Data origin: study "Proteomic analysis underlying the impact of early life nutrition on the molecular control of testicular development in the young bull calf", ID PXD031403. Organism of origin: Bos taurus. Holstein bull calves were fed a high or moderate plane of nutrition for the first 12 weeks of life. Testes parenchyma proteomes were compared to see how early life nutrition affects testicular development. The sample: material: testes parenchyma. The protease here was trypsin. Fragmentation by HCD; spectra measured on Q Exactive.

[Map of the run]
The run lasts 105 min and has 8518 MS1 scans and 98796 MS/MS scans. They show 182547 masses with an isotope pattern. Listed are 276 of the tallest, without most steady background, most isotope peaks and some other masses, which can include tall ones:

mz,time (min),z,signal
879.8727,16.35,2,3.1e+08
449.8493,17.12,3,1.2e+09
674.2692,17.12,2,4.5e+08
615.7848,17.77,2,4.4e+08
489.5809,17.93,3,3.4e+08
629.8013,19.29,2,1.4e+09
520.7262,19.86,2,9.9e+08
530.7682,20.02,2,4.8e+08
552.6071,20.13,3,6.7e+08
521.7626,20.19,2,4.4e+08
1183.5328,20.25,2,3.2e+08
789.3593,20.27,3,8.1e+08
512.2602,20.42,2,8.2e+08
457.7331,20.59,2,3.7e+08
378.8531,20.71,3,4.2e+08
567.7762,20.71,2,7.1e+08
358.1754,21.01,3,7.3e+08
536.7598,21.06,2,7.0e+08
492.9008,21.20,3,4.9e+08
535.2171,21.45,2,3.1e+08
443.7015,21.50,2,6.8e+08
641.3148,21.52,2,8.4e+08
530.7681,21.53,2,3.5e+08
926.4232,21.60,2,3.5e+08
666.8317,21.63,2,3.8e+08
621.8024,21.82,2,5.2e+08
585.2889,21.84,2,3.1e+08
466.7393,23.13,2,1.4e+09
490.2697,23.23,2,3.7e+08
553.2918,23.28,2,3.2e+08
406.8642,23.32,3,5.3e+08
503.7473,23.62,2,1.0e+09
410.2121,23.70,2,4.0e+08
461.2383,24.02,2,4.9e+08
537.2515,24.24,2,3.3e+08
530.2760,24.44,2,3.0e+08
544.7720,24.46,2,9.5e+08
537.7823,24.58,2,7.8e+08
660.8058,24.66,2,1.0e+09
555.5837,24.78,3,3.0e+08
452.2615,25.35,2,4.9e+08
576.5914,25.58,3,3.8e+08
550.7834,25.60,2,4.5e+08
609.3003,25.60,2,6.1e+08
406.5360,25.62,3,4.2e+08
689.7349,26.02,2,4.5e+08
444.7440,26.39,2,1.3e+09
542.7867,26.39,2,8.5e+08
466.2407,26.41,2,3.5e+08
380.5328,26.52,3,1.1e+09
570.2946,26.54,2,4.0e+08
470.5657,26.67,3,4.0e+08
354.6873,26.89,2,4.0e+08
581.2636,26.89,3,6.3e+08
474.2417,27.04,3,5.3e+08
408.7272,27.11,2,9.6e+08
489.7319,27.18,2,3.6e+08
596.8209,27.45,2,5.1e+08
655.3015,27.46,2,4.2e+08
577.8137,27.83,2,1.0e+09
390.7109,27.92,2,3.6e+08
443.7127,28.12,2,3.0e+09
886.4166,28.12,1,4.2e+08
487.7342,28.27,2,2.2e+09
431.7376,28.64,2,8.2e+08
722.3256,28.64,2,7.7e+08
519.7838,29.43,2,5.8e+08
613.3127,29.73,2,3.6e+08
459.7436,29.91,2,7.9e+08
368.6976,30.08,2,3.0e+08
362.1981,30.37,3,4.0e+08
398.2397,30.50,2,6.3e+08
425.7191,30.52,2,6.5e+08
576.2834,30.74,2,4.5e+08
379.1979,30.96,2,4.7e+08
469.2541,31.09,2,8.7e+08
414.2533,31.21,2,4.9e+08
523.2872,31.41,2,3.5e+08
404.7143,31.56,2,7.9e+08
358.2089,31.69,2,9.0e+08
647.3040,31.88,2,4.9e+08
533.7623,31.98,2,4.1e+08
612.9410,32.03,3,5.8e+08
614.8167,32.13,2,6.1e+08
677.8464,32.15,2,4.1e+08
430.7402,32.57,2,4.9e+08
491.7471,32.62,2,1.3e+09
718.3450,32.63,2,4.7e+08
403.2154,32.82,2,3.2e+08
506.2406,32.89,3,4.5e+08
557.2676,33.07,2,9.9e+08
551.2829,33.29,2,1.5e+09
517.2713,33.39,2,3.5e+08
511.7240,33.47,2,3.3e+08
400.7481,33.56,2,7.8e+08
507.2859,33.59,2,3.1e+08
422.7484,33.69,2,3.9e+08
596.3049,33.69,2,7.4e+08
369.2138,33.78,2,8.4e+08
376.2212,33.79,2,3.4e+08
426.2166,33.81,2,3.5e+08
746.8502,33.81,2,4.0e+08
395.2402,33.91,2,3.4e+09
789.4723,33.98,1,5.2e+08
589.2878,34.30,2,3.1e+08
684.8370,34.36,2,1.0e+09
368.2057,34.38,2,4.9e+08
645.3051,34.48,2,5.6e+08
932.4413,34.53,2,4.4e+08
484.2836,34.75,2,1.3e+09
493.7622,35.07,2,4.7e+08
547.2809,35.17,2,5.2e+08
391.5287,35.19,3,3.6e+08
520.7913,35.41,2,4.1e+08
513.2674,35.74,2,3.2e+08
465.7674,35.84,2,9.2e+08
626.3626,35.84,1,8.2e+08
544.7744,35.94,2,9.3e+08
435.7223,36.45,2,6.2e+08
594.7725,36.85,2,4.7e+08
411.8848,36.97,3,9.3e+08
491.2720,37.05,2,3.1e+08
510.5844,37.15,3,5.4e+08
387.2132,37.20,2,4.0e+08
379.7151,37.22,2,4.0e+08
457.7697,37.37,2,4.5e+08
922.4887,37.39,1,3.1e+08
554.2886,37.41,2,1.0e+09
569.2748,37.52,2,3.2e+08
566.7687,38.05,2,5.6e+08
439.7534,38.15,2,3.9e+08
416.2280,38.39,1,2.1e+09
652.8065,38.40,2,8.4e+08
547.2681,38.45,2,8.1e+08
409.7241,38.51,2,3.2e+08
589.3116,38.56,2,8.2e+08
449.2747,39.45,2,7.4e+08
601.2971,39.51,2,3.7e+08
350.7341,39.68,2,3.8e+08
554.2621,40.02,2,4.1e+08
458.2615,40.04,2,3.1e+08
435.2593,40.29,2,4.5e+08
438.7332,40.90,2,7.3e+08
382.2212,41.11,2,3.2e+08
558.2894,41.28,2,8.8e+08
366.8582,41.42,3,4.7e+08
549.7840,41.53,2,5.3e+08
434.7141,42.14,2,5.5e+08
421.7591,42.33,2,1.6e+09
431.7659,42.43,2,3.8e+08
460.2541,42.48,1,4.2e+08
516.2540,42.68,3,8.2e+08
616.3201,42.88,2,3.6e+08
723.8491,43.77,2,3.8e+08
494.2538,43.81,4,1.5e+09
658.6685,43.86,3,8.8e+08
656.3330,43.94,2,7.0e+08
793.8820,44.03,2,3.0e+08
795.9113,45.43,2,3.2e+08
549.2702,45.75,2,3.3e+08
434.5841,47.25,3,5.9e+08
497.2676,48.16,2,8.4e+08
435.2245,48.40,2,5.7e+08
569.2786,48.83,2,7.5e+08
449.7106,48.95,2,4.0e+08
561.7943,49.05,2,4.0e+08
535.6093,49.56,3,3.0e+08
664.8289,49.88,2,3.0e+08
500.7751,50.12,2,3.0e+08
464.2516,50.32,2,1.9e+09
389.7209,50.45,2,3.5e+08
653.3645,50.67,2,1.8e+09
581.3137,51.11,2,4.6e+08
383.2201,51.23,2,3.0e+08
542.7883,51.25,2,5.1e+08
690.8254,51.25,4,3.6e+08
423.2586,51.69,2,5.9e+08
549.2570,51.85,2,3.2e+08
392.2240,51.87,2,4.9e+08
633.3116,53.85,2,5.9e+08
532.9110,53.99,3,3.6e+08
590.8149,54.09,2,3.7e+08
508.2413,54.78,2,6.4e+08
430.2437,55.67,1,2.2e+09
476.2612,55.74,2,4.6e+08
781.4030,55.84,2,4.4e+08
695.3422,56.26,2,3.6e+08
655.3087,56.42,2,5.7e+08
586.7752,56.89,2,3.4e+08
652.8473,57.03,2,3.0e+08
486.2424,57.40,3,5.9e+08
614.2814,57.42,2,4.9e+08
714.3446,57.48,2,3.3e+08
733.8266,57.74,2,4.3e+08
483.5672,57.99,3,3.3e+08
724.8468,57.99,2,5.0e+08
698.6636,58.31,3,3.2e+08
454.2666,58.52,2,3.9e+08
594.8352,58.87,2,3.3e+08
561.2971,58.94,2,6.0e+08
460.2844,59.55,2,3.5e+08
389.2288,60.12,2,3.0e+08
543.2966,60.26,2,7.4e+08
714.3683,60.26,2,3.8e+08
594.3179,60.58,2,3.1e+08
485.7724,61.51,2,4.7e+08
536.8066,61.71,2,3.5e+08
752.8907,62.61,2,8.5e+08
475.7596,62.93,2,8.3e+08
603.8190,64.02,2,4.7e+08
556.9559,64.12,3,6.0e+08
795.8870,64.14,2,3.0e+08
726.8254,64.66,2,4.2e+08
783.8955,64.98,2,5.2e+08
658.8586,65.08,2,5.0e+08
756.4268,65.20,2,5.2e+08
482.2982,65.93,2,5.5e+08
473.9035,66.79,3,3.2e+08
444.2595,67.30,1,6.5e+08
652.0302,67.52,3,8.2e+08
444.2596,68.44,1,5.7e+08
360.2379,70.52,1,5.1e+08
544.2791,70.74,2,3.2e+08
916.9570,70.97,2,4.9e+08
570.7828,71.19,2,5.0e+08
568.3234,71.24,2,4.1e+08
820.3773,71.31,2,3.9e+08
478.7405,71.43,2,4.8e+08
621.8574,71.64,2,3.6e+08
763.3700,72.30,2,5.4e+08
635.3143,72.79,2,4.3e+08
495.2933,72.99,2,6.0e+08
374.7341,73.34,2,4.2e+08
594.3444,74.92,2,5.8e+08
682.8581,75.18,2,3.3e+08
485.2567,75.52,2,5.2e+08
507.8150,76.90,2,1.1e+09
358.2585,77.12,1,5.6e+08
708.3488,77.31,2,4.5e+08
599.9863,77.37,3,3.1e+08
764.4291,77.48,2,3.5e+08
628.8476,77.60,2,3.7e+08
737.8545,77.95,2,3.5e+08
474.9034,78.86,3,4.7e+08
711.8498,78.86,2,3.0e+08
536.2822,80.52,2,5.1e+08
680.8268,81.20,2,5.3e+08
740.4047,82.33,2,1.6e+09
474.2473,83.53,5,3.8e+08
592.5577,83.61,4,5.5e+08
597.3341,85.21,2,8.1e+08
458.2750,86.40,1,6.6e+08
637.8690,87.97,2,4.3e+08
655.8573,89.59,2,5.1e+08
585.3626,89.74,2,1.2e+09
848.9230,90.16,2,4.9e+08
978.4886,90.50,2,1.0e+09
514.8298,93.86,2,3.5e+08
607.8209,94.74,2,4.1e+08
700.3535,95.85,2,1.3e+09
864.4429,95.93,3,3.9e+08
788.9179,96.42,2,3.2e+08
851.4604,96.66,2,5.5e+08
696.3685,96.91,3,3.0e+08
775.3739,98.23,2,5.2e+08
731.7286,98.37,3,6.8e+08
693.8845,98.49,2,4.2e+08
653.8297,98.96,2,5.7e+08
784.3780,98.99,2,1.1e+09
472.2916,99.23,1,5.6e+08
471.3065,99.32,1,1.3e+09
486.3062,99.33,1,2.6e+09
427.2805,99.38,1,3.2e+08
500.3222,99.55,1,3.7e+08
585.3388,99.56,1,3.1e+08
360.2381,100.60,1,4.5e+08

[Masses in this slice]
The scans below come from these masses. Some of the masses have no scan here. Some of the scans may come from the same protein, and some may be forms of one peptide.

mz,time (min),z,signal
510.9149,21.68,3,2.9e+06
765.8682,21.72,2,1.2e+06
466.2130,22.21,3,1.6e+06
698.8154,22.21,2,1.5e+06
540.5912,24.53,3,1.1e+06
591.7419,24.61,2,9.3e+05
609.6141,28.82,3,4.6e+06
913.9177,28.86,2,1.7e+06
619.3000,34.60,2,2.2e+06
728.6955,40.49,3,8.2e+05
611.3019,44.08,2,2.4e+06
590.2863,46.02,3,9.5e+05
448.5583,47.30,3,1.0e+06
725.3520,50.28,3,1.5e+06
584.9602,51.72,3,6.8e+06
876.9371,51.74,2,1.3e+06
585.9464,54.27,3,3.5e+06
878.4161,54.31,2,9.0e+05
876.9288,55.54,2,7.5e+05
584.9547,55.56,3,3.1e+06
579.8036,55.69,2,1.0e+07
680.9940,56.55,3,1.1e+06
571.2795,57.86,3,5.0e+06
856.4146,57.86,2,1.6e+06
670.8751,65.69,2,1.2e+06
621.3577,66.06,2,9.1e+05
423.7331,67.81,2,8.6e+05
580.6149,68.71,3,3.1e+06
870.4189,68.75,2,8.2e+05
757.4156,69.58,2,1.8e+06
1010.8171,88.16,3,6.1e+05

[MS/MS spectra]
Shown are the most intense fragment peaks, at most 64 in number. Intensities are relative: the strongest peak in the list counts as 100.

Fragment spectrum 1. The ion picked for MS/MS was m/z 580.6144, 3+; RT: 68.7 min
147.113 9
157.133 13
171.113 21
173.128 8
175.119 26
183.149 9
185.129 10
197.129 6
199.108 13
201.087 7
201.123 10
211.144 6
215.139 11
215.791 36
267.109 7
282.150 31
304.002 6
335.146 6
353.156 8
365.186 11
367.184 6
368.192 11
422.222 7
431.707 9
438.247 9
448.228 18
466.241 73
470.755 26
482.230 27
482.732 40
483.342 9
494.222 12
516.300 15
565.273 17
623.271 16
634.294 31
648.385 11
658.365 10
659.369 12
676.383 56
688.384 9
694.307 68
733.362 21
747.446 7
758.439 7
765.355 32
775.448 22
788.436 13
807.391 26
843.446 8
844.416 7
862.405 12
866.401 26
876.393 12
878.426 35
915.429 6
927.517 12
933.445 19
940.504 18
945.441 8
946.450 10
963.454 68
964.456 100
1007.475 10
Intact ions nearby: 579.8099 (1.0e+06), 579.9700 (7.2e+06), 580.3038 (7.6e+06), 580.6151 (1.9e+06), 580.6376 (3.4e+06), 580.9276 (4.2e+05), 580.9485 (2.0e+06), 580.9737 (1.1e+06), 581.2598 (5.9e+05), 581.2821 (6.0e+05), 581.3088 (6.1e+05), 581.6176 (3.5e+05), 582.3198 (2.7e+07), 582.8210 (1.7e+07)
Rank 1: EHPGVNVEALAEESMK, firm
Peak annotations: 147.11 y(1), 267.11 b(2), 365.19 y(3), 367.18 b(7)^2, 368.19 int. PGVN, 431.71 b(8)^2, 494.22 y(4), 623.27 y(5), 634.29 b(6), 694.31 y(6), 733.36 b(7), 807.39 y(7), 862.41 b(8), 878.43 y(8), 915.43 b(9)-H2O, 933.45 b(9), 1007.48 y(9)
Apparently also in the isolation window: HGGTIPIVPTAEFQDR (3+), giving 175.12 y(1), 353.16 b(4), 466.24 b(5), 565.27 y(4), 765.36 y(6), 775.45 b(8), 866.40 y(7), 963.45 y(8)

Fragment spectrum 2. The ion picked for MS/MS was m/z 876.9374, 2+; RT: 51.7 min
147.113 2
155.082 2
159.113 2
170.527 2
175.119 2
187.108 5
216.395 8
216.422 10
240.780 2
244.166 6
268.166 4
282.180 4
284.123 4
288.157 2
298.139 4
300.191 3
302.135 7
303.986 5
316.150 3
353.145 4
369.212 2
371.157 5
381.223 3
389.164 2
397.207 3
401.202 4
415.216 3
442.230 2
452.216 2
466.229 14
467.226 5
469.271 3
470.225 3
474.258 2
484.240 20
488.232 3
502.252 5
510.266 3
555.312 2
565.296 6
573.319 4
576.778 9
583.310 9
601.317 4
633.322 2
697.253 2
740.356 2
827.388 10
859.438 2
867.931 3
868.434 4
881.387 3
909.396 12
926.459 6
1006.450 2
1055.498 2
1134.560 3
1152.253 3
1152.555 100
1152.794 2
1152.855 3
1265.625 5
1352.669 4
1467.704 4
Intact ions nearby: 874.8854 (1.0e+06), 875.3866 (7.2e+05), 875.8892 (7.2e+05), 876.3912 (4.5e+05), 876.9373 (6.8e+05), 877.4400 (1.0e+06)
Rank 1: VSVDSLPEVSTEEHPK, firm
Peak annotations: 147.11 y(1), 159.11 a(2), 187.11 b(2), 244.17 y(2), 268.17 b(3)-H2O, 284.12 int. SVD-H2O, 288.16 int. VST, 298.14 int. DSL-H2O, 302.14 int. SVD, 316.15 int. DSL, 381.22 y(3), 389.16 int. SVDS, 401.20 b(4), 415.22 int. VDSL, 470.23 b(5)-H2O, 488.23 b(5), 510.27 y(4), 573.32 a(6), 576.78 y(10)^2, 583.31 b(6)-H2O, 601.32 b(6), 633.32 y(11)^2, 740.36 y(6), 827.39 y(7), 867.93 precursor-H2O^2, 868.43 precursor-H2O^2 iso1, 926.46 y(8), 1055.50 y(9), 1152.56 y(10), 1265.63 y(11), 1352.67 y(12), 1467.70 y(13)

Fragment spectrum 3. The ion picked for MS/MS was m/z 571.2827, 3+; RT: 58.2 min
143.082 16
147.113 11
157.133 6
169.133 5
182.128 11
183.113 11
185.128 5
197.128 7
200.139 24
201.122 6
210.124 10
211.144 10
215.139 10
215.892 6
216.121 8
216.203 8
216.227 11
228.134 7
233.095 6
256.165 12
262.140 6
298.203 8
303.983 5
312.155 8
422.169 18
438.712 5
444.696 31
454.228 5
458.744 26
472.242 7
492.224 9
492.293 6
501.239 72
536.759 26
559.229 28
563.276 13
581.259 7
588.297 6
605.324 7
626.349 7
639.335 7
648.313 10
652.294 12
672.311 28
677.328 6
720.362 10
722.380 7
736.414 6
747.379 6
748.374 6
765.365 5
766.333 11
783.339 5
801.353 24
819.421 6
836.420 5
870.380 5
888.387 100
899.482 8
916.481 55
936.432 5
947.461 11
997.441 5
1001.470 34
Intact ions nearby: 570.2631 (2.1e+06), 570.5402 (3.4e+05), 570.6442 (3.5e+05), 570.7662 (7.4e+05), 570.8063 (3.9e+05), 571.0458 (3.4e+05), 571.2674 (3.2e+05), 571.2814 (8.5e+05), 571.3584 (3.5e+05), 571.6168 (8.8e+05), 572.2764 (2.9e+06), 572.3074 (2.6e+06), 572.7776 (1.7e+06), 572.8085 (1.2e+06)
Rank 1: EHPAVNVEALAEASM[+15.9949]K, good
Peak annotations: 147.11 y(1), 438.71 b(8)^2, 581.26 y(5), 588.30 y(6)-CH4SO, 639.34 y(12)^2, 648.31 b(6), 652.29 y(6), 747.38 b(7), 836.42 y(8), 947.46 b(9)

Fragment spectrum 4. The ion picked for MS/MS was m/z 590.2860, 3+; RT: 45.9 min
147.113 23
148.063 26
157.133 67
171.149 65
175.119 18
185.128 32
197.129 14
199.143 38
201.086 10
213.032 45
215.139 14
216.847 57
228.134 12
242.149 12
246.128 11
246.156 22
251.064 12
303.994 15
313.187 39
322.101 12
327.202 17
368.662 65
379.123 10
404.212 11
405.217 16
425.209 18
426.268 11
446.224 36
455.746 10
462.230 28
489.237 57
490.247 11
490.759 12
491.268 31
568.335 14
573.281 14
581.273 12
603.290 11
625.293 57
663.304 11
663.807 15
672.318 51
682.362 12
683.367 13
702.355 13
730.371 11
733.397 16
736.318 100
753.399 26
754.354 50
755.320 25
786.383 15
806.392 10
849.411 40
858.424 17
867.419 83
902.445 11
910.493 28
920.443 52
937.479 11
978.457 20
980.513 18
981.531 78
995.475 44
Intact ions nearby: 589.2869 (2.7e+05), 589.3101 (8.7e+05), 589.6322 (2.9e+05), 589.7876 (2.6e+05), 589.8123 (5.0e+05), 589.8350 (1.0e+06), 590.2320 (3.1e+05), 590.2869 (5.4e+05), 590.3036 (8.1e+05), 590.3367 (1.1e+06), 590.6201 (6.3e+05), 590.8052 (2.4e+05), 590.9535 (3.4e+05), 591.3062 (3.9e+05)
Rank 1: EHPAVSVEALPEESM[+15.9949]K, good
Peak annotations: 147.11 y(1), 368.66 y(6)^2, 425.21 b(8)^2, 446.22 y(4)-CH4SO, 603.29 b(6)-H2O, 672.32 y(6)-CH4SO, 702.36 b(7)-H2O, 736.32 y(6), 849.41 b(8), 902.45 b(9)-H2O, 920.44 b(9)

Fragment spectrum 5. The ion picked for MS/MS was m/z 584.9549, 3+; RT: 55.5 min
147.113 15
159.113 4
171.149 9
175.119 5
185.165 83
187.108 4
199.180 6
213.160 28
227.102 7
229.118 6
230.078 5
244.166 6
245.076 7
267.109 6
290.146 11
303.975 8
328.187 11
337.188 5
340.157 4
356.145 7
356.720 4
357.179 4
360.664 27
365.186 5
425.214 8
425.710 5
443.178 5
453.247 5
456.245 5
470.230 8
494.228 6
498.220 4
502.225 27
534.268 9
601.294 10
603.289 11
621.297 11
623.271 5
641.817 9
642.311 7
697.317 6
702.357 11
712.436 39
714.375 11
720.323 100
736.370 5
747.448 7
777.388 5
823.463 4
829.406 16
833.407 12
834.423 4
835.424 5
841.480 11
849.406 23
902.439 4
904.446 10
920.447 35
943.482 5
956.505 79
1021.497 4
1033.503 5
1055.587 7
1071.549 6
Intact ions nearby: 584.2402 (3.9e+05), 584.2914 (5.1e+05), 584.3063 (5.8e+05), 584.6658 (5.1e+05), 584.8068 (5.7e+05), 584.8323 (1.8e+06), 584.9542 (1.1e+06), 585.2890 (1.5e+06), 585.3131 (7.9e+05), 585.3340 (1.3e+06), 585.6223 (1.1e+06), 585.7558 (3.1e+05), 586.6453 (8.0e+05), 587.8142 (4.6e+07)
Against scan 4, the neutral mass is about 15.99 Da lighter. The peaks in common include scan 4's b(8), b(9) and y(1). Shifted by that mass, divided by the ion's charge: that scan's y(6) to 720.32, y(6)^2 to 360.66.
Rank 1: EHPAVSVEALPEESMK, firm
Peak annotations: 147.11 y(1), 267.11 b(2), 356.15 int. PEE, 360.66 y(6)^2, 365.19 y(3), 443.18 int. PEES, 494.23 y(4), 534.27 b(5), 601.29 y(11)-H2O^2, 603.29 b(6)-H2O, 621.30 b(6), 623.27 y(5), 702.36 b(7)-H2O, 720.32 y(6), 833.41 y(7), 849.41 b(8), 902.44 b(9)-H2O, 904.45 y(8), 920.45 b(9)

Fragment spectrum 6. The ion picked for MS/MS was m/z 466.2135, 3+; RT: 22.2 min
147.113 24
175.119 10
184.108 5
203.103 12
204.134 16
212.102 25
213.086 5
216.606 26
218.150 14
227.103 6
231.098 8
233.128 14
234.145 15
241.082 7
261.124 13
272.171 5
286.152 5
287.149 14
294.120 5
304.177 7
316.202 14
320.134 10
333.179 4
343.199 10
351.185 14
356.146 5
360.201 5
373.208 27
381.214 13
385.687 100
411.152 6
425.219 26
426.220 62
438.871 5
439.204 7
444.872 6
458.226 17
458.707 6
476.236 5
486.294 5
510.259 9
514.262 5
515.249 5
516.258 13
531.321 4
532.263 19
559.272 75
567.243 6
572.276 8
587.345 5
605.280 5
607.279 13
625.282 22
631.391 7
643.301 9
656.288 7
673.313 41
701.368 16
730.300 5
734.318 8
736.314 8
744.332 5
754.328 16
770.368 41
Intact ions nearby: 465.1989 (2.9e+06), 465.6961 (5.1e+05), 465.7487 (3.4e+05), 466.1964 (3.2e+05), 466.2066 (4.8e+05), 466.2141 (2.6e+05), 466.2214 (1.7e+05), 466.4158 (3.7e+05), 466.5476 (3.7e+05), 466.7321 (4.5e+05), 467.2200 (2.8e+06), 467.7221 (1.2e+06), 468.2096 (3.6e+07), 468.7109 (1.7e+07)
Rank 1: KVDDGQEDEFSK, firm
Peak annotations: 147.11 y(1), 234.15 y(2), 343.20 b(3), 381.21 y(3), 458.23 b(4), 510.26 y(4), 515.25 b(5), 607.28 y(5)-H2O, 625.28 y(5), 643.30 b(6), 736.31 y(6)-H2O, 754.33 y(6)

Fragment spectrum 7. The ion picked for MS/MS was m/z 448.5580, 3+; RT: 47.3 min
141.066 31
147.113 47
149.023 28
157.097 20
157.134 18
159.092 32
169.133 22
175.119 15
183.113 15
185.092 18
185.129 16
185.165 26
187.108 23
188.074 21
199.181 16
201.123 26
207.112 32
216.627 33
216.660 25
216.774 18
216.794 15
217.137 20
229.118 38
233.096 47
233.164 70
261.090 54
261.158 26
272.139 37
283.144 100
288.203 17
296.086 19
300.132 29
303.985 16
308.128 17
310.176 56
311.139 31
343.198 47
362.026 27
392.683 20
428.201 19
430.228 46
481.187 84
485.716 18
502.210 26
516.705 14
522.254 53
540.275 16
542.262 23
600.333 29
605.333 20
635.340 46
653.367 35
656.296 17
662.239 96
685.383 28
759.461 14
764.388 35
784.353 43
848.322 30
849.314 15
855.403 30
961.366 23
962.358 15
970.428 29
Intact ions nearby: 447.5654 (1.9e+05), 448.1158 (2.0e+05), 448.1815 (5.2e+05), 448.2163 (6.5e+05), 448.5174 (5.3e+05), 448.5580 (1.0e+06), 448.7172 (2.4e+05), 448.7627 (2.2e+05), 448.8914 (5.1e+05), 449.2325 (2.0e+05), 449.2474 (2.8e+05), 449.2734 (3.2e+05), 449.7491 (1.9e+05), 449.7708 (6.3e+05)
Rank 1: FLLDAGADQEHK, firm
Peak annotations: 147.11 y(1), 207.11 y(3)^2, 233.16 a(2), 261.16 b(2), 392.68 y(7)^2, 428.20 y(8)^2, 485.72 y(9)^2, 542.26 y(10)^2, 656.30 y(5), 784.35 y(7), 855.40 y(8), 970.43 y(9)

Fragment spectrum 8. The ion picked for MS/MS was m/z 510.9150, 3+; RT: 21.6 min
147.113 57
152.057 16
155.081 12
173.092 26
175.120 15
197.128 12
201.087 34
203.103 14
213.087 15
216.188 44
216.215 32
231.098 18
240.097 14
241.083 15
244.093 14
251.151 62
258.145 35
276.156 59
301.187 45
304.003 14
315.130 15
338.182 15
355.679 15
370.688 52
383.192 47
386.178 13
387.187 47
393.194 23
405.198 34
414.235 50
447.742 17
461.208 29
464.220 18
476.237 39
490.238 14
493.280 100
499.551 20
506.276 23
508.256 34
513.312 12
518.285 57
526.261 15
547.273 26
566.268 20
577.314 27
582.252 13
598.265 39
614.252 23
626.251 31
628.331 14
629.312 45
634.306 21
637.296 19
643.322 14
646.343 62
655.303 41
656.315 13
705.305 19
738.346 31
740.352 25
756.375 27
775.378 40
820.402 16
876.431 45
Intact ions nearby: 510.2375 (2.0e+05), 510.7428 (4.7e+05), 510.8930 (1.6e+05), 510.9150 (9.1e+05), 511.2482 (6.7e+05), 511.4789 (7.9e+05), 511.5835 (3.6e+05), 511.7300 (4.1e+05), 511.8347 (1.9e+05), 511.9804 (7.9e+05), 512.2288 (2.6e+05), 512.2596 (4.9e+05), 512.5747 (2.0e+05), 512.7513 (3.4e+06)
Rank 1: LHSSTETEQIEEK, firm
Peak annotations: 147.11 y(1), 203.10 y(3)^2, 251.15 b(2), 258.15 y(2)-H2O, 276.16 y(2), 338.18 b(3), 387.19 y(3)-H2O, 405.20 y(3), 508.26 b(5)-H2O, 518.29 y(4), 526.26 b(5), 628.33 y(5)-H2O, 629.31 y(5)-NH3, 637.30 b(6)-H2O, 646.34 y(5), 655.30 b(6), 738.35 b(7)-H2O, 775.38 y(6), 876.43 y(7)

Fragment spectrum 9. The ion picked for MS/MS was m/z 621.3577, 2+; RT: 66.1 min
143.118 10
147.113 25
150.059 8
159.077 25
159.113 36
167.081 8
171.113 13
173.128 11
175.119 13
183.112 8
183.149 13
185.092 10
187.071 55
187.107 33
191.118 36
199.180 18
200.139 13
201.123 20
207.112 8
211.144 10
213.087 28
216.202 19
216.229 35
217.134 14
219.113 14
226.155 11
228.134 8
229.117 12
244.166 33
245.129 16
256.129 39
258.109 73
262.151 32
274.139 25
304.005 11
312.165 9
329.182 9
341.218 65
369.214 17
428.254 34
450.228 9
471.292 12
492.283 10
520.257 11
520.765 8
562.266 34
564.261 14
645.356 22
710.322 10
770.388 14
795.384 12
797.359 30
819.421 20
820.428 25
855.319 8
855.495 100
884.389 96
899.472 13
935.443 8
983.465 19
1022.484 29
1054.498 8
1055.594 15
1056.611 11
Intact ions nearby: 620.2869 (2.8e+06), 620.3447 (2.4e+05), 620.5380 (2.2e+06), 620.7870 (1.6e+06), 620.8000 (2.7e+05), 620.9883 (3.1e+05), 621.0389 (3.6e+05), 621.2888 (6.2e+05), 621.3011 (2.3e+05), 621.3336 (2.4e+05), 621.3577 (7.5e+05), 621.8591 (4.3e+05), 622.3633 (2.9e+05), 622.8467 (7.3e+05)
Rank 1: SVSLPLSSPNIK, firm
Peak annotations: 147.11 y(1), 159.11 a(2), 187.11 b(2), 256.13 b(3)-H2O, 274.14 b(3), 369.21 b(4)-H2O, 428.25 y(8)^2, 471.29 y(4), 645.36 y(6), 855.50 y(8)

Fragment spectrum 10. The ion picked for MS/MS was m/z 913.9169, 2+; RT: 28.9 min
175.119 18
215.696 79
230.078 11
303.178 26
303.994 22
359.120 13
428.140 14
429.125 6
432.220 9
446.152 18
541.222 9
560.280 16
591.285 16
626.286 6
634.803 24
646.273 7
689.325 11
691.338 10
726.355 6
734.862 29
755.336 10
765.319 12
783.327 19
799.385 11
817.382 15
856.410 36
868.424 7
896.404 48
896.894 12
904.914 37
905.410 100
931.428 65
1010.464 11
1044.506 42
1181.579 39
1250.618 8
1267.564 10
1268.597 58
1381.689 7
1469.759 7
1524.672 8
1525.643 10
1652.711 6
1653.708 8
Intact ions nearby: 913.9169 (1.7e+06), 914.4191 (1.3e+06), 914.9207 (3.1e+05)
Rank 1: DNESLSHLNQEQEQR, firm
Peak annotations: 175.12 y(1), 230.08 b(2), 303.18 y(2), 359.12 b(3), 428.14 b(4)-H2O, 429.13 b(4)-NH3, 432.22 y(3), 446.15 b(4), 541.22 b(5)-H2O, 560.28 y(4), 591.29 y(9)^2, 626.29 y(10)-NH3^2, 634.80 y(10)^2, 646.27 b(6), 689.33 y(5), 691.34 y(11)^2, 726.36 y(12)-NH3^2, 734.86 y(12)^2, 755.34 a(7), 765.32 b(7)-H2O, 783.33 b(7), 799.39 y(13)^2, 817.38 y(6), 856.41 y(14)^2, 896.40 b(8), 904.91 precursor-H2O^2, 905.41 precursor-NH3^2, 931.43 y(7), 1010.46 b(9), 1044.51 y(8), 1181.58 y(9), 1267.56 b(11), 1268.60 y(10), 1381.69 y(11), 1524.67 b(13), 1652.71 b(14), 1653.71 b(14) iso1

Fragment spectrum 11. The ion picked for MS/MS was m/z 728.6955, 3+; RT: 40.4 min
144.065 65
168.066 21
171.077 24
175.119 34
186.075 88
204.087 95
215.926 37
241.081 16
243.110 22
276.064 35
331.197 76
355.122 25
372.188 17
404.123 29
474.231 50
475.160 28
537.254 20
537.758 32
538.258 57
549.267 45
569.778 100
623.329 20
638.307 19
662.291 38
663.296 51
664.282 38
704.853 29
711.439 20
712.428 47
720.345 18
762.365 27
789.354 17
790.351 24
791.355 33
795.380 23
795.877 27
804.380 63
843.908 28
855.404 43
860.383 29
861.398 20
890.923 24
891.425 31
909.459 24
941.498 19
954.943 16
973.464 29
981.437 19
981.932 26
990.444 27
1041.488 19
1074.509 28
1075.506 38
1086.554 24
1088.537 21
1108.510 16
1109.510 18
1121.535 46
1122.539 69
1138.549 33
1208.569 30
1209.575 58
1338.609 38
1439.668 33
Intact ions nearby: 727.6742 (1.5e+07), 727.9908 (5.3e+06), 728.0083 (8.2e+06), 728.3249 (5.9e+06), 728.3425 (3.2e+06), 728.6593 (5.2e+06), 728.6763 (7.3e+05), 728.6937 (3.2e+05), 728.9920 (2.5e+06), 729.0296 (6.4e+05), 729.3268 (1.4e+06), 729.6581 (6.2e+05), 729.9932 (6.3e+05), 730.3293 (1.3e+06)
Rank 1: NQIAAPPPQEPPAGPSEAEQR, good
Peak annotations: 175.12 y(1), 243.11 b(2), 569.78 y(11)^2, 795.38 y(15)^2, 795.88 y(15)^2 iso1, 843.91 y(16)^2, 855.40 y(8)-H2O, 1041.49 y(10), 1138.55 y(11)

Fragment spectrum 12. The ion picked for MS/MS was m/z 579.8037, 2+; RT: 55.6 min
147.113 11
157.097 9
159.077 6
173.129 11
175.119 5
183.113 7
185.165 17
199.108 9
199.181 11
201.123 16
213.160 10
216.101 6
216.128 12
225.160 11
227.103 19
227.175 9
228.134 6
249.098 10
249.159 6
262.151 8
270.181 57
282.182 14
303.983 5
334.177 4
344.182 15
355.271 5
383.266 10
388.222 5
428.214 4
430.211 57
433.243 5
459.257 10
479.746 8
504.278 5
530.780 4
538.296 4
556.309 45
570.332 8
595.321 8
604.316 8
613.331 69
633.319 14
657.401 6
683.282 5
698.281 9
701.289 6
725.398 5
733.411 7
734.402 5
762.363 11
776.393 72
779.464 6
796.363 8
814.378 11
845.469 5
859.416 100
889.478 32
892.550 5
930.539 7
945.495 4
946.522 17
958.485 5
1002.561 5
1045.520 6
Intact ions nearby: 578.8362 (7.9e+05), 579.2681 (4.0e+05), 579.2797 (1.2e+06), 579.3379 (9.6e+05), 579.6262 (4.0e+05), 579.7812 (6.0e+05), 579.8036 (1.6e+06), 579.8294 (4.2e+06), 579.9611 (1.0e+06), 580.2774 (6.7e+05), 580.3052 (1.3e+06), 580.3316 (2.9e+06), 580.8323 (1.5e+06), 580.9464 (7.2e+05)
Rank 1: LSVPEELESR, firm
Peak annotations: 173.13 a(2), 175.12 y(1), 183.11 b(2)-H2O, 201.12 b(2), 262.15 y(2), 282.18 b(3)-H2O, 430.21 y(7)^2, 479.75 y(8)^2, 504.28 y(4), 633.32 y(5), 762.36 y(6), 859.42 y(7), 958.49 y(8), 1045.52 y(9)

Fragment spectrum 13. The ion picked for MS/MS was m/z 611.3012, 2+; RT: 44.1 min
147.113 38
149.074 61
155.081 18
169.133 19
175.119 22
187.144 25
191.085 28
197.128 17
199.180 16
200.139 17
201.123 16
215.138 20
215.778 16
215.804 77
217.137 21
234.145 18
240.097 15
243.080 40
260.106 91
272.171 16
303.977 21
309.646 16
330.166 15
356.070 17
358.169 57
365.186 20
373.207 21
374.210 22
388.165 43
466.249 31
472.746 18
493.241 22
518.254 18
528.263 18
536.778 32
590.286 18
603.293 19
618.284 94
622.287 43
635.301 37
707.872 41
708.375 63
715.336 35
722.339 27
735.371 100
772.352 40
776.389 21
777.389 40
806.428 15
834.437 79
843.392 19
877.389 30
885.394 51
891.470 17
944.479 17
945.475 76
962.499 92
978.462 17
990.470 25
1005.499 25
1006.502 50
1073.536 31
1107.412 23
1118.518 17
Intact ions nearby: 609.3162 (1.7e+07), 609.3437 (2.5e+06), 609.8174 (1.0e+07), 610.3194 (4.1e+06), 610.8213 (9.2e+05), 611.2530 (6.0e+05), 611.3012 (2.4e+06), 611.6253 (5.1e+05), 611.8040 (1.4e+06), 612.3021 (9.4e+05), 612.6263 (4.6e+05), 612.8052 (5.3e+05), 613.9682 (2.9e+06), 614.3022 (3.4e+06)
Rank 1: MQQVLEQMSK, firm
Peak annotations: 147.11 y(1), 234.15 y(2), 243.08 b(2)-NH3, 260.11 b(2), 365.19 y(3), 388.17 b(3), 472.75 y(8)-H2O^2, 493.24 y(4), 536.78 y(9)-H2O^2, 622.29 y(5), 735.37 y(6), 834.44 y(7), 944.48 y(8)-H2O, 945.48 y(8)-NH3, 962.50 y(8), 1073.54 y(9)-NH3

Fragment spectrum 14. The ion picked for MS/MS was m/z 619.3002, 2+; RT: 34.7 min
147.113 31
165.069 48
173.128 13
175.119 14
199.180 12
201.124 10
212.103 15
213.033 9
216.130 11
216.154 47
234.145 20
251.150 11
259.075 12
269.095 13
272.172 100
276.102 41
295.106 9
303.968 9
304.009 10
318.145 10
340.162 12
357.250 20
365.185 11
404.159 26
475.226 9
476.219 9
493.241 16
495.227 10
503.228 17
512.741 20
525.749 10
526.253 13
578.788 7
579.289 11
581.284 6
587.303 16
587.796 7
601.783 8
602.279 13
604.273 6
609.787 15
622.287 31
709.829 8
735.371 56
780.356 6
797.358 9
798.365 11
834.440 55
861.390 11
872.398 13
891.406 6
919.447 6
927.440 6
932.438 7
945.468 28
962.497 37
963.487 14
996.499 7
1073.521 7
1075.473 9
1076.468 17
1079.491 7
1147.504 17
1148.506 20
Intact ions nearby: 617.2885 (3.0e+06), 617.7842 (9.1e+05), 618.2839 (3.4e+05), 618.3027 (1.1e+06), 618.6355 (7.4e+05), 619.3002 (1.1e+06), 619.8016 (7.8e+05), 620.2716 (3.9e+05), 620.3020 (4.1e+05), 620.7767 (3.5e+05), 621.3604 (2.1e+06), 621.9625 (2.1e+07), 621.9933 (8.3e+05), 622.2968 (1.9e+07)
Against scan 13, the neutral mass is about 16.00 Da heavier. Shared peaks include that scan's y(1), y(2), y(3), y(4), y(5), y(6), y(7) and y(8). Moved by the same mass: that scan's b(2) to 276.10, b(3) to 404.16.
Rank 1: M[+15.9949]QQVLEQMSK, firm
Peak annotations: 147.11 y(1), 212.10 b(2)-CH4SO, 234.15 y(2), 259.08 b(2)-NH3, 276.10 b(2), 340.16 b(3)-CH4SO, 365.19 y(3), 404.16 b(3), 476.22 y(4)-NH3, 493.24 y(4), 503.23 b(4), 587.30 precursor-CH4SO^2, 604.27 y(5)-H2O, 622.29 y(5), 735.37 y(6), 834.44 y(7), 945.47 y(8)-NH3, 962.50 y(8), 1073.52 y(9)-NH3

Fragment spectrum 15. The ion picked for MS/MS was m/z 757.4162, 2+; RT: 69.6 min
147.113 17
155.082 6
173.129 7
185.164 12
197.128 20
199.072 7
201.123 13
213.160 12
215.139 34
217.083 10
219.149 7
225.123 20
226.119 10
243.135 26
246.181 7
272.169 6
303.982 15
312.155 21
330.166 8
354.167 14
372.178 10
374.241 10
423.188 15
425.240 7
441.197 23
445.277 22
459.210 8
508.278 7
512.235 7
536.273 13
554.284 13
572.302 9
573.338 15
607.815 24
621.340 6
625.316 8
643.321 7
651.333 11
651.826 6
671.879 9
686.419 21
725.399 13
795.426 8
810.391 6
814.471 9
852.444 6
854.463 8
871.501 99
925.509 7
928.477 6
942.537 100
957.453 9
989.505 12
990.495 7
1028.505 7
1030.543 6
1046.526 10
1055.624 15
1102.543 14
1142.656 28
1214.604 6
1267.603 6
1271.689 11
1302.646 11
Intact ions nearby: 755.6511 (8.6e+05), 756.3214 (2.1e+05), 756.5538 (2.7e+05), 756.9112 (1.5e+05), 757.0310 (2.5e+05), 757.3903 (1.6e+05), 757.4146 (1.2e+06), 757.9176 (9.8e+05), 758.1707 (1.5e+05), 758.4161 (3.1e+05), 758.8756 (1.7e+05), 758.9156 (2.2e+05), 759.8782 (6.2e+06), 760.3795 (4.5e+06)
Rank 1: ELESLAGQLQAQVK, firm
Peak annotations: 147.11 y(1), 173.13 int. SL-CO, 199.07 int. ES-H2O, 201.12 int. SL, 215.14 a(2), 217.08 int. ES, 225.12 b(2)-H2O, 243.14 b(2), 246.18 y(2), 312.16 int. LES-H2O, 330.17 int. LES, 354.17 b(3)-H2O, 372.18 b(3), 374.24 y(3), 441.20 b(4)-H2O, 445.28 y(4), 459.21 b(4), 554.28 b(5)-H2O, 573.34 y(5), 625.32 b(6)-H2O, 686.42 y(6), 810.39 b(8)-H2O, 814.47 y(7), 871.50 y(8), 925.51 y(9)-NH3, 942.54 y(9), 1055.62 y(10), 1142.66 y(11), 1271.69 y(12)

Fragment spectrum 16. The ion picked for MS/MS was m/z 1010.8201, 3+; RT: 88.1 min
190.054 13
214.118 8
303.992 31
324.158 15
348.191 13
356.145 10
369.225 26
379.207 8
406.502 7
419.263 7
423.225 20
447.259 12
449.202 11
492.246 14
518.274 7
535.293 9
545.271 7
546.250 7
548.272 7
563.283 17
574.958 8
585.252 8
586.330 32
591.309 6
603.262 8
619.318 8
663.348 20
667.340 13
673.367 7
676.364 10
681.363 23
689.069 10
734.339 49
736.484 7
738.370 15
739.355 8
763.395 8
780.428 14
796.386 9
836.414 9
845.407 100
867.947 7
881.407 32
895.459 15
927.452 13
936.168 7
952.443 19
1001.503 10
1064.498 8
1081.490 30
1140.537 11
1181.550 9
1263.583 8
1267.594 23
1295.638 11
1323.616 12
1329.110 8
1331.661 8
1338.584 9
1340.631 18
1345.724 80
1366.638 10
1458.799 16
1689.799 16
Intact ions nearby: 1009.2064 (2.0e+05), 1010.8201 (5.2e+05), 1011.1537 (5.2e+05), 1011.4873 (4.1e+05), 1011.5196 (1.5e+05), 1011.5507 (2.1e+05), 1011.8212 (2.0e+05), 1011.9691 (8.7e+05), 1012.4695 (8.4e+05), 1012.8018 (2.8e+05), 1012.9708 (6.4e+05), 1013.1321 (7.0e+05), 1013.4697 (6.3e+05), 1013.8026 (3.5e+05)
Rank 1: ASLDESPQVNVEAPPEVSVEAFPEETMK as its M+1 isotope, good
Peak annotations: 324.16 int. PPE, 356.15 int. PEE, 379.21 y(3), 423.23 int. PPEV, 585.25 b(6)-H2O, 603.26 b(6), 667.34 int. PQVNVE, 734.34 y(6), 739.36 y(13)-H2O^2, 836.41 y(15)-H2O^2, 845.41 y(15)^2, 881.41 y(7), 927.45 b(9), 952.44 y(8), 1081.49 y(9), 1140.54 b(11), 1267.59 y(11), 1323.62 b(13)-NH3, 1340.63 b(13), 1366.64 y(12), 1689.80 y(15)

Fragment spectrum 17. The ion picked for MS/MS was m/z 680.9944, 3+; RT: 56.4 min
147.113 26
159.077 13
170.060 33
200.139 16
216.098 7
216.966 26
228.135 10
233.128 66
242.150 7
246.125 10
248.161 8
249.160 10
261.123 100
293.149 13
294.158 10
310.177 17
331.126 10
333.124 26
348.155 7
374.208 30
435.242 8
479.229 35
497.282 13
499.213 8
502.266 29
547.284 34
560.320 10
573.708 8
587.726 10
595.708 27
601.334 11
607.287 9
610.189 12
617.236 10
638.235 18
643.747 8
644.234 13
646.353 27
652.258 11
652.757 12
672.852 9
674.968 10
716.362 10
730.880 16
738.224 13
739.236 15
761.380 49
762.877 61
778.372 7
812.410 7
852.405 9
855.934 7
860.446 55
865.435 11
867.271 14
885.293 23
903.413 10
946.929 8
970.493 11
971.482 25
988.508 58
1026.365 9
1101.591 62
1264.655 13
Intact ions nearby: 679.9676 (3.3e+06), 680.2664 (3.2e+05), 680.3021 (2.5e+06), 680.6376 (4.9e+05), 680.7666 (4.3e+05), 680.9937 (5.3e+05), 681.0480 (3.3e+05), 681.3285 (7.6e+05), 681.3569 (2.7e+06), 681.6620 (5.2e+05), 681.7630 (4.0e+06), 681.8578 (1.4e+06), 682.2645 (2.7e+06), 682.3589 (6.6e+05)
Rank 1: TGGDSVPAEAHQALQVAM[+15.9949]DK, good
Peak annotations: 147.11 y(1), 159.08 b(2), 216.10 b(3), 331.13 b(4), 499.21 b(6)-H2O, 730.88 y(14)-CH4SO^2, 762.88 y(14)^2, 812.41 y(15)^2, 855.93 y(16)^2

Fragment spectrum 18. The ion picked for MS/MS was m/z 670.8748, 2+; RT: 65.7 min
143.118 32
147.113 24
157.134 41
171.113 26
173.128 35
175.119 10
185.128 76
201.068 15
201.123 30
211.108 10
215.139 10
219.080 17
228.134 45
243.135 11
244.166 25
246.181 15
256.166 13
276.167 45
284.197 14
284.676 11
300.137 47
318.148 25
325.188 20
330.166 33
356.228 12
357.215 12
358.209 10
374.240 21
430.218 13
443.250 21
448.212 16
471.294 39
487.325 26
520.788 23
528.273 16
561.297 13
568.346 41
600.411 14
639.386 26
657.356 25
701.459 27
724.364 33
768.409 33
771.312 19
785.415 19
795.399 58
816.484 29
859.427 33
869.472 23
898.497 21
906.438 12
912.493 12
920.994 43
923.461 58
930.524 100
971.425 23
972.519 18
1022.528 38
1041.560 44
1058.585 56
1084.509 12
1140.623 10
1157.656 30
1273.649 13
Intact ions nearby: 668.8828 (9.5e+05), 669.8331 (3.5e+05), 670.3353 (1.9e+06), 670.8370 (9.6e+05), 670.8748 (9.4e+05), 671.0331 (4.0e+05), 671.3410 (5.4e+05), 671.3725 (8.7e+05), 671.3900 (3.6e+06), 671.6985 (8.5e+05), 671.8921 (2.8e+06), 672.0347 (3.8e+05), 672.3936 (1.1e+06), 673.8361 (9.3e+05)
Rank 1: SLELIQGEPLNK, firm
Peak annotations: 147.11 y(1), 173.13 a(2), 201.12 b(2), 330.17 b(3), 356.23 y(3)-H2O, 357.22 y(3)-NH3, 374.24 y(3), 443.25 b(4), 471.29 y(4), 657.36 y(6), 785.42 y(7), 898.50 y(8), 1140.62 y(10)
Apparently also in the isolation window: ALVQNDTLLQVK (2+), giving 185.13 b(2), 246.18 y(2), 284.20 b(3), 487.33 y(4), 600.41 y(5), 701.46 y(6), 816.48 y(7), 930.52 y(8), 1058.59 y(9), 1157.66 y(10)

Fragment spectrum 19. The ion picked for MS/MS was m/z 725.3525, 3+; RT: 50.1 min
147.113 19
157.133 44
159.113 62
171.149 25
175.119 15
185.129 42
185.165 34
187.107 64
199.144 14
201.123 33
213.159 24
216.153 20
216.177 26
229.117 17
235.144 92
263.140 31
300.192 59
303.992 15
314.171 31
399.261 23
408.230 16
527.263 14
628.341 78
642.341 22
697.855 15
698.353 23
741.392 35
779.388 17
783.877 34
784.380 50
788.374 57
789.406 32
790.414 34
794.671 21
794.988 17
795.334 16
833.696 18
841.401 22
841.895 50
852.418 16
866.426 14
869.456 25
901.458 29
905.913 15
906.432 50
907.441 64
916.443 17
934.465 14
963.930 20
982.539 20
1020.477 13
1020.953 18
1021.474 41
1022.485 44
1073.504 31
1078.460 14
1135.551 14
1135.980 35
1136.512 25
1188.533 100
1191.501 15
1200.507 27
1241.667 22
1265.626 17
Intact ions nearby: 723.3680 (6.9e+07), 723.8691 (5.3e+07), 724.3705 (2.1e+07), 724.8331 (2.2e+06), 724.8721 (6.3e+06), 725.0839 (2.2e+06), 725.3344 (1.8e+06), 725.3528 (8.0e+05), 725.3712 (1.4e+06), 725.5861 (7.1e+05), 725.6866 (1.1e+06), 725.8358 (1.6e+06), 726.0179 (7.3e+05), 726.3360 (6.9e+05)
Rank 1: LSNENM[+15.9949]EVTSALQSEQHIK, good
Peak annotations: 147.11 y(1), 201.12 b(2), 741.39 y(6), 852.42 y(7)-NH3, 869.46 y(7), 982.54 y(8), 1022.49 y(18)-NH3^2, 1241.67 y(11)

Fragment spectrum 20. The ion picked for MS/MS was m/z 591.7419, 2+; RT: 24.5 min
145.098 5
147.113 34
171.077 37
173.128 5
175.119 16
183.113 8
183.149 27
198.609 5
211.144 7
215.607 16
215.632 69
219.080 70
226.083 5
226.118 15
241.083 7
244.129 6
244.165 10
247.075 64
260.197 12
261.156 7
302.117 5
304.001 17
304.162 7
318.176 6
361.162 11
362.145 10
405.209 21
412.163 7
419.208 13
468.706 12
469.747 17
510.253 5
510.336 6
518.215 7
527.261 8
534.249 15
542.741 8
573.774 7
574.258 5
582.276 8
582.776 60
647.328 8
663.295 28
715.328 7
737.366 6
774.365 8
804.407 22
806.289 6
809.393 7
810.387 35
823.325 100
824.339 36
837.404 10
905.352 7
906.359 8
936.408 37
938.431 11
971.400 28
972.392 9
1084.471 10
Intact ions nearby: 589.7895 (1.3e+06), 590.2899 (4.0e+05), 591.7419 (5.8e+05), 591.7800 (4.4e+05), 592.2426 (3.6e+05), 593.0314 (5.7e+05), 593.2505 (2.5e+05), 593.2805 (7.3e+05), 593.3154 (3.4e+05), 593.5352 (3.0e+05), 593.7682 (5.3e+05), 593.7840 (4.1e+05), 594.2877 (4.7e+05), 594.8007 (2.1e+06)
Rank 1: DMIC[+57.0215]EESGNK, firm
Peak annotations: 147.11 y(1), 219.08 a(2), 244.13 y(2)-NH3, 247.08 b(2), 261.16 y(2), 318.18 y(3), 405.21 y(4), 412.16 y(7)^2, 468.71 y(8)^2, 534.25 y(5), 663.30 y(6), 823.33 y(7), 936.41 y(8)

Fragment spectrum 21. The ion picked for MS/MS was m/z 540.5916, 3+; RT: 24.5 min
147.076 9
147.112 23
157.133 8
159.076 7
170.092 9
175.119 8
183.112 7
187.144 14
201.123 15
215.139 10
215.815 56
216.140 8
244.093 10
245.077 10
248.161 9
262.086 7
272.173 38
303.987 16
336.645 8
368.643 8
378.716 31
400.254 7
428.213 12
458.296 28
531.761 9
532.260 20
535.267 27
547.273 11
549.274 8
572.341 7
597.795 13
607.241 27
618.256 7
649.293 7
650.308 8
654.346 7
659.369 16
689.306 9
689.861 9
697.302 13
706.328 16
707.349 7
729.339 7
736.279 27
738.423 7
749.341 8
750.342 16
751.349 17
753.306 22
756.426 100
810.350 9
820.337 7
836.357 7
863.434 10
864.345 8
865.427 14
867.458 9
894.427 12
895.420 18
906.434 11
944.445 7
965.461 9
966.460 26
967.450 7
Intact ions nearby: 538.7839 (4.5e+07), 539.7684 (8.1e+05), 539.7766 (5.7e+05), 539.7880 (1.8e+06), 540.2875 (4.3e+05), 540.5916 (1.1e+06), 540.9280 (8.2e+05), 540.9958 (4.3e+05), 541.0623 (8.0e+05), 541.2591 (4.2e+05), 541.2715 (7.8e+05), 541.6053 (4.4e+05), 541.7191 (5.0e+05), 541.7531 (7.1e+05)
Rank 1: KSEM[+15.9949]DEQPSNPITK, firm
Peak annotations: 147.11 y(1), 248.16 y(2), 368.64 b(6)^2, 378.72 y(7)^2, 428.21 b(4)-CH4SO, 458.30 y(4), 572.34 y(5), 607.24 b(5), 659.37 y(6), 736.28 b(6), 738.42 y(7)-H2O, 756.43 y(7), 864.35 b(7), 867.46 y(8)-NH3

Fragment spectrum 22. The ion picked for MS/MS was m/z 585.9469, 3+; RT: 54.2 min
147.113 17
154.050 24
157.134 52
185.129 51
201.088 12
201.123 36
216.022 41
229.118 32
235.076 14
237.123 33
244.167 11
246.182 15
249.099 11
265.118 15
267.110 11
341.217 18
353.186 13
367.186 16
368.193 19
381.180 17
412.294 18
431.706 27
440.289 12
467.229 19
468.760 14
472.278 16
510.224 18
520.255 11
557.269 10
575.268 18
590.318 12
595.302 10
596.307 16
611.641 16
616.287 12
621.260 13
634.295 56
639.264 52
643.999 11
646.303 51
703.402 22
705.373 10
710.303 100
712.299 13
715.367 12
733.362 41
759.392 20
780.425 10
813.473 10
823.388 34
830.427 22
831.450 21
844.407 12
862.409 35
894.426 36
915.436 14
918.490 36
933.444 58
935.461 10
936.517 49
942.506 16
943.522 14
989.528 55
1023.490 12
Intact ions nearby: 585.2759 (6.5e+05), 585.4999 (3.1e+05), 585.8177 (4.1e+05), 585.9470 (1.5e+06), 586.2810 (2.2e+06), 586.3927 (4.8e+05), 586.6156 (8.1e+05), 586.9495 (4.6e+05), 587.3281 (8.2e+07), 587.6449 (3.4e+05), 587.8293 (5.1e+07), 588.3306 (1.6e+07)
Relative to scan 1, this peptide measures about 16.00 Da heavier. Recurring here: scan 1's b(2), b(6), b(7), b(7)^2, b(8), b(8)^2, b(9) and y(1). Moved by the same mass: scan 1's y(3) to 381.18, y(4) to 510.22, y(5) to 639.26, y(6) to 710.30, y(7) to 823.39.
Rank 1: EHPGVNVEALAEESM[+15.9949]K, firm
Peak annotations: 147.11 y(1), 249.10 b(2)-H2O, 267.11 b(2), 367.19 b(7)^2, 368.19 int. PGVN, 381.18 y(3), 431.71 b(8)^2, 467.23 b(9)^2, 510.22 y(4), 520.26 b(5), 575.27 y(5)-CH4SO, 596.31 int. PGVNVE, 616.29 b(6)-H2O, 621.26 y(5)-H2O, 634.30 b(6), 639.26 y(5), 646.30 y(6)-CH4SO, 705.37 a(7), 710.30 y(6), 733.36 b(7), 759.39 y(7)-CH4SO, 823.39 y(7), 830.43 y(8)-CH4SO, 862.41 b(8), 894.43 y(8), 915.44 b(9)-H2O, 933.44 b(9)

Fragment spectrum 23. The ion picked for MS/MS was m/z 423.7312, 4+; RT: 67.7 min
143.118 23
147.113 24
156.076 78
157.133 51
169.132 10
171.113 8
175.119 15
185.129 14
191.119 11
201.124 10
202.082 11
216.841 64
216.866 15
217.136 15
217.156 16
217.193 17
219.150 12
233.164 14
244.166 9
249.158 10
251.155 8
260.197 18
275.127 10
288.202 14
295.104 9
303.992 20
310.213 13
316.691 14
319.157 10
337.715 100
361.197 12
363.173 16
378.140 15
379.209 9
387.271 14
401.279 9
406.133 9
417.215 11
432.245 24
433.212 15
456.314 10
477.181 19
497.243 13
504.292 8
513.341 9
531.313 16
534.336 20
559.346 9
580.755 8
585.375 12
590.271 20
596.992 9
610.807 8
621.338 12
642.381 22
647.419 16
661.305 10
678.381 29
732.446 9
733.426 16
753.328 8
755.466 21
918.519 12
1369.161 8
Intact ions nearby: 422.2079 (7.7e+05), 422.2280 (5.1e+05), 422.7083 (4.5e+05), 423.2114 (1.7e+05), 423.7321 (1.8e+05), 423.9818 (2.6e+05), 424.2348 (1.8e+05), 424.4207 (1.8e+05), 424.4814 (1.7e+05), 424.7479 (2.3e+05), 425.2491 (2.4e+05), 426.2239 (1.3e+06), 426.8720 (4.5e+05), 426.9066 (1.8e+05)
Rank 1: not identified

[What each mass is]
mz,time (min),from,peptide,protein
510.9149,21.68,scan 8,LHSSTETEQIEEK,MAP7 domain containing 3 (A0AAA9RTL1)
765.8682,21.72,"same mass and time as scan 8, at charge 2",LHSSTETEQIEEK,MAP7 domain containing 3 (A0AAA9RTL1)
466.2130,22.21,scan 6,KVDDGQEDEFSK,MAP7 domain containing 3 (A0AAA9RTL1)
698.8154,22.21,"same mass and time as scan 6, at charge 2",KVDDGQEDEFSK,MAP7 domain containing 3 (A0AAA9RTL1)
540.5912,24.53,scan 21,KSEM[+15.9949]DEQPSNPITK,MAP7 domain containing 3 (A0AAA9RTL1)
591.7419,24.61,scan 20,DMIC[+57.0215]EESGNK,MAP7 domain containing 3 (A0AAA9RTL1)
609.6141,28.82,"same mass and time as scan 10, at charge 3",DNESLSHLNQEQEQR,GOLGA2
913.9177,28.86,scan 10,DNESLSHLNQEQEQR,GOLGA2
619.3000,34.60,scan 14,M[+15.9949]QQVLEQMSK,GOLGA2
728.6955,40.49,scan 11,NQIAAPPPQEPPAGPSEAEQR,GOLGA2
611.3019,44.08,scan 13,MQQVLEQMSK,GOLGA2
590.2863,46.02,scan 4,EHPAVSVEALPEESM[+15.9949]K,MAP7 domain containing 3 (A0AAA9RTL1)
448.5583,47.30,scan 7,FLLDAGADQEHK,ANKHD1
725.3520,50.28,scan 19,LSNENM[+15.9949]EVTSALQSEQHIK,GOLGA2
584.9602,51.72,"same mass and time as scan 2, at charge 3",VSVDSLPEVSTEEHPK,MAP7 domain containing 3 (A0AAA9RTL1)
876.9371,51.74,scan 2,VSVDSLPEVSTEEHPK,MAP7 domain containing 3 (A0AAA9RTL1)
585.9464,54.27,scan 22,EHPGVNVEALAEESM[+15.9949]K,MAP7 domain containing 3 (A0AAA9RTL1)
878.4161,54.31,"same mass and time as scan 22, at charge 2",EHPGVNVEALAEESM[+15.9949]K,MAP7 domain containing 3 (A0AAA9RTL1)
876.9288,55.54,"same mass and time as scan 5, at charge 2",EHPAVSVEALPEESMK,MAP7 domain containing 3 (A0AAA9RTL1)
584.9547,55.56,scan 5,EHPAVSVEALPEESMK,MAP7 domain containing 3 (A0AAA9RTL1)
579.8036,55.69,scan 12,LSVPEELESR,GOLGA2
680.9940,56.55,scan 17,TGGDSVPAEAHQALQVAM[+15.9949]DK,GOLGA2
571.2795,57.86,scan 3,EHPAVNVEALAEASM[+15.9949]K,MAP7 domain containing 3 (A0AAA9RTL1)
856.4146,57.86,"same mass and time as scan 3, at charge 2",EHPAVNVEALAEASM[+15.9949]K,MAP7 domain containing 3 (A0AAA9RTL1)
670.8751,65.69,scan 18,SLELIQGEPLNK,ANKHD1
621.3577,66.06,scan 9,SVSLPLSSPNIK,ANKHD1
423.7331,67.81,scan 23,unassigned,-
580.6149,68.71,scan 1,EHPGVNVEALAEESMK,MAP7 domain containing 3 (A0AAA9RTL1)
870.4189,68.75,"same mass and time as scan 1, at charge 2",EHPGVNVEALAEESMK,MAP7 domain containing 3 (A0AAA9RTL1)
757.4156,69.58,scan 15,ELESLAGQLQAQVK,GOLGA2
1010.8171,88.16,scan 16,ASLDESPQVNVEAPPEVSVEAFPEETMK as its M+1 isotope,MAP7 domain containing 3 (A0AAA9RTL1)

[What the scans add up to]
- Scans 1, 2, 3, 4, 5, 6, 8, 16, 20, 21 and 22: 9 peptides of MAP7 domain containing 3 (A0AAA9RTL1). These scans cover residues 34-46, 118-145, 162-177, 194-209, 258-273, 278-293, 441-454, 549-558 and 605-616 of its 848 residues.
- Scans 7, 9 and 18: 3 peptides of Ankyrin repeat and KH domain containing 1 (ANKHD1, A0AAA9SYM9). These scans cover residues 385-396, 817-828 and 1680-1691 of its 2576 residues.
- Scans 10, 11, 12, 13, 14, 15, 17 and 19: 7 peptides of Golgin A2 (GOLGA2, A0A3Q1LTM9). These scans cover residues 444-453, 477-497, 508-536, 592-610, 755-764 and 819-838 of its 1032 residues.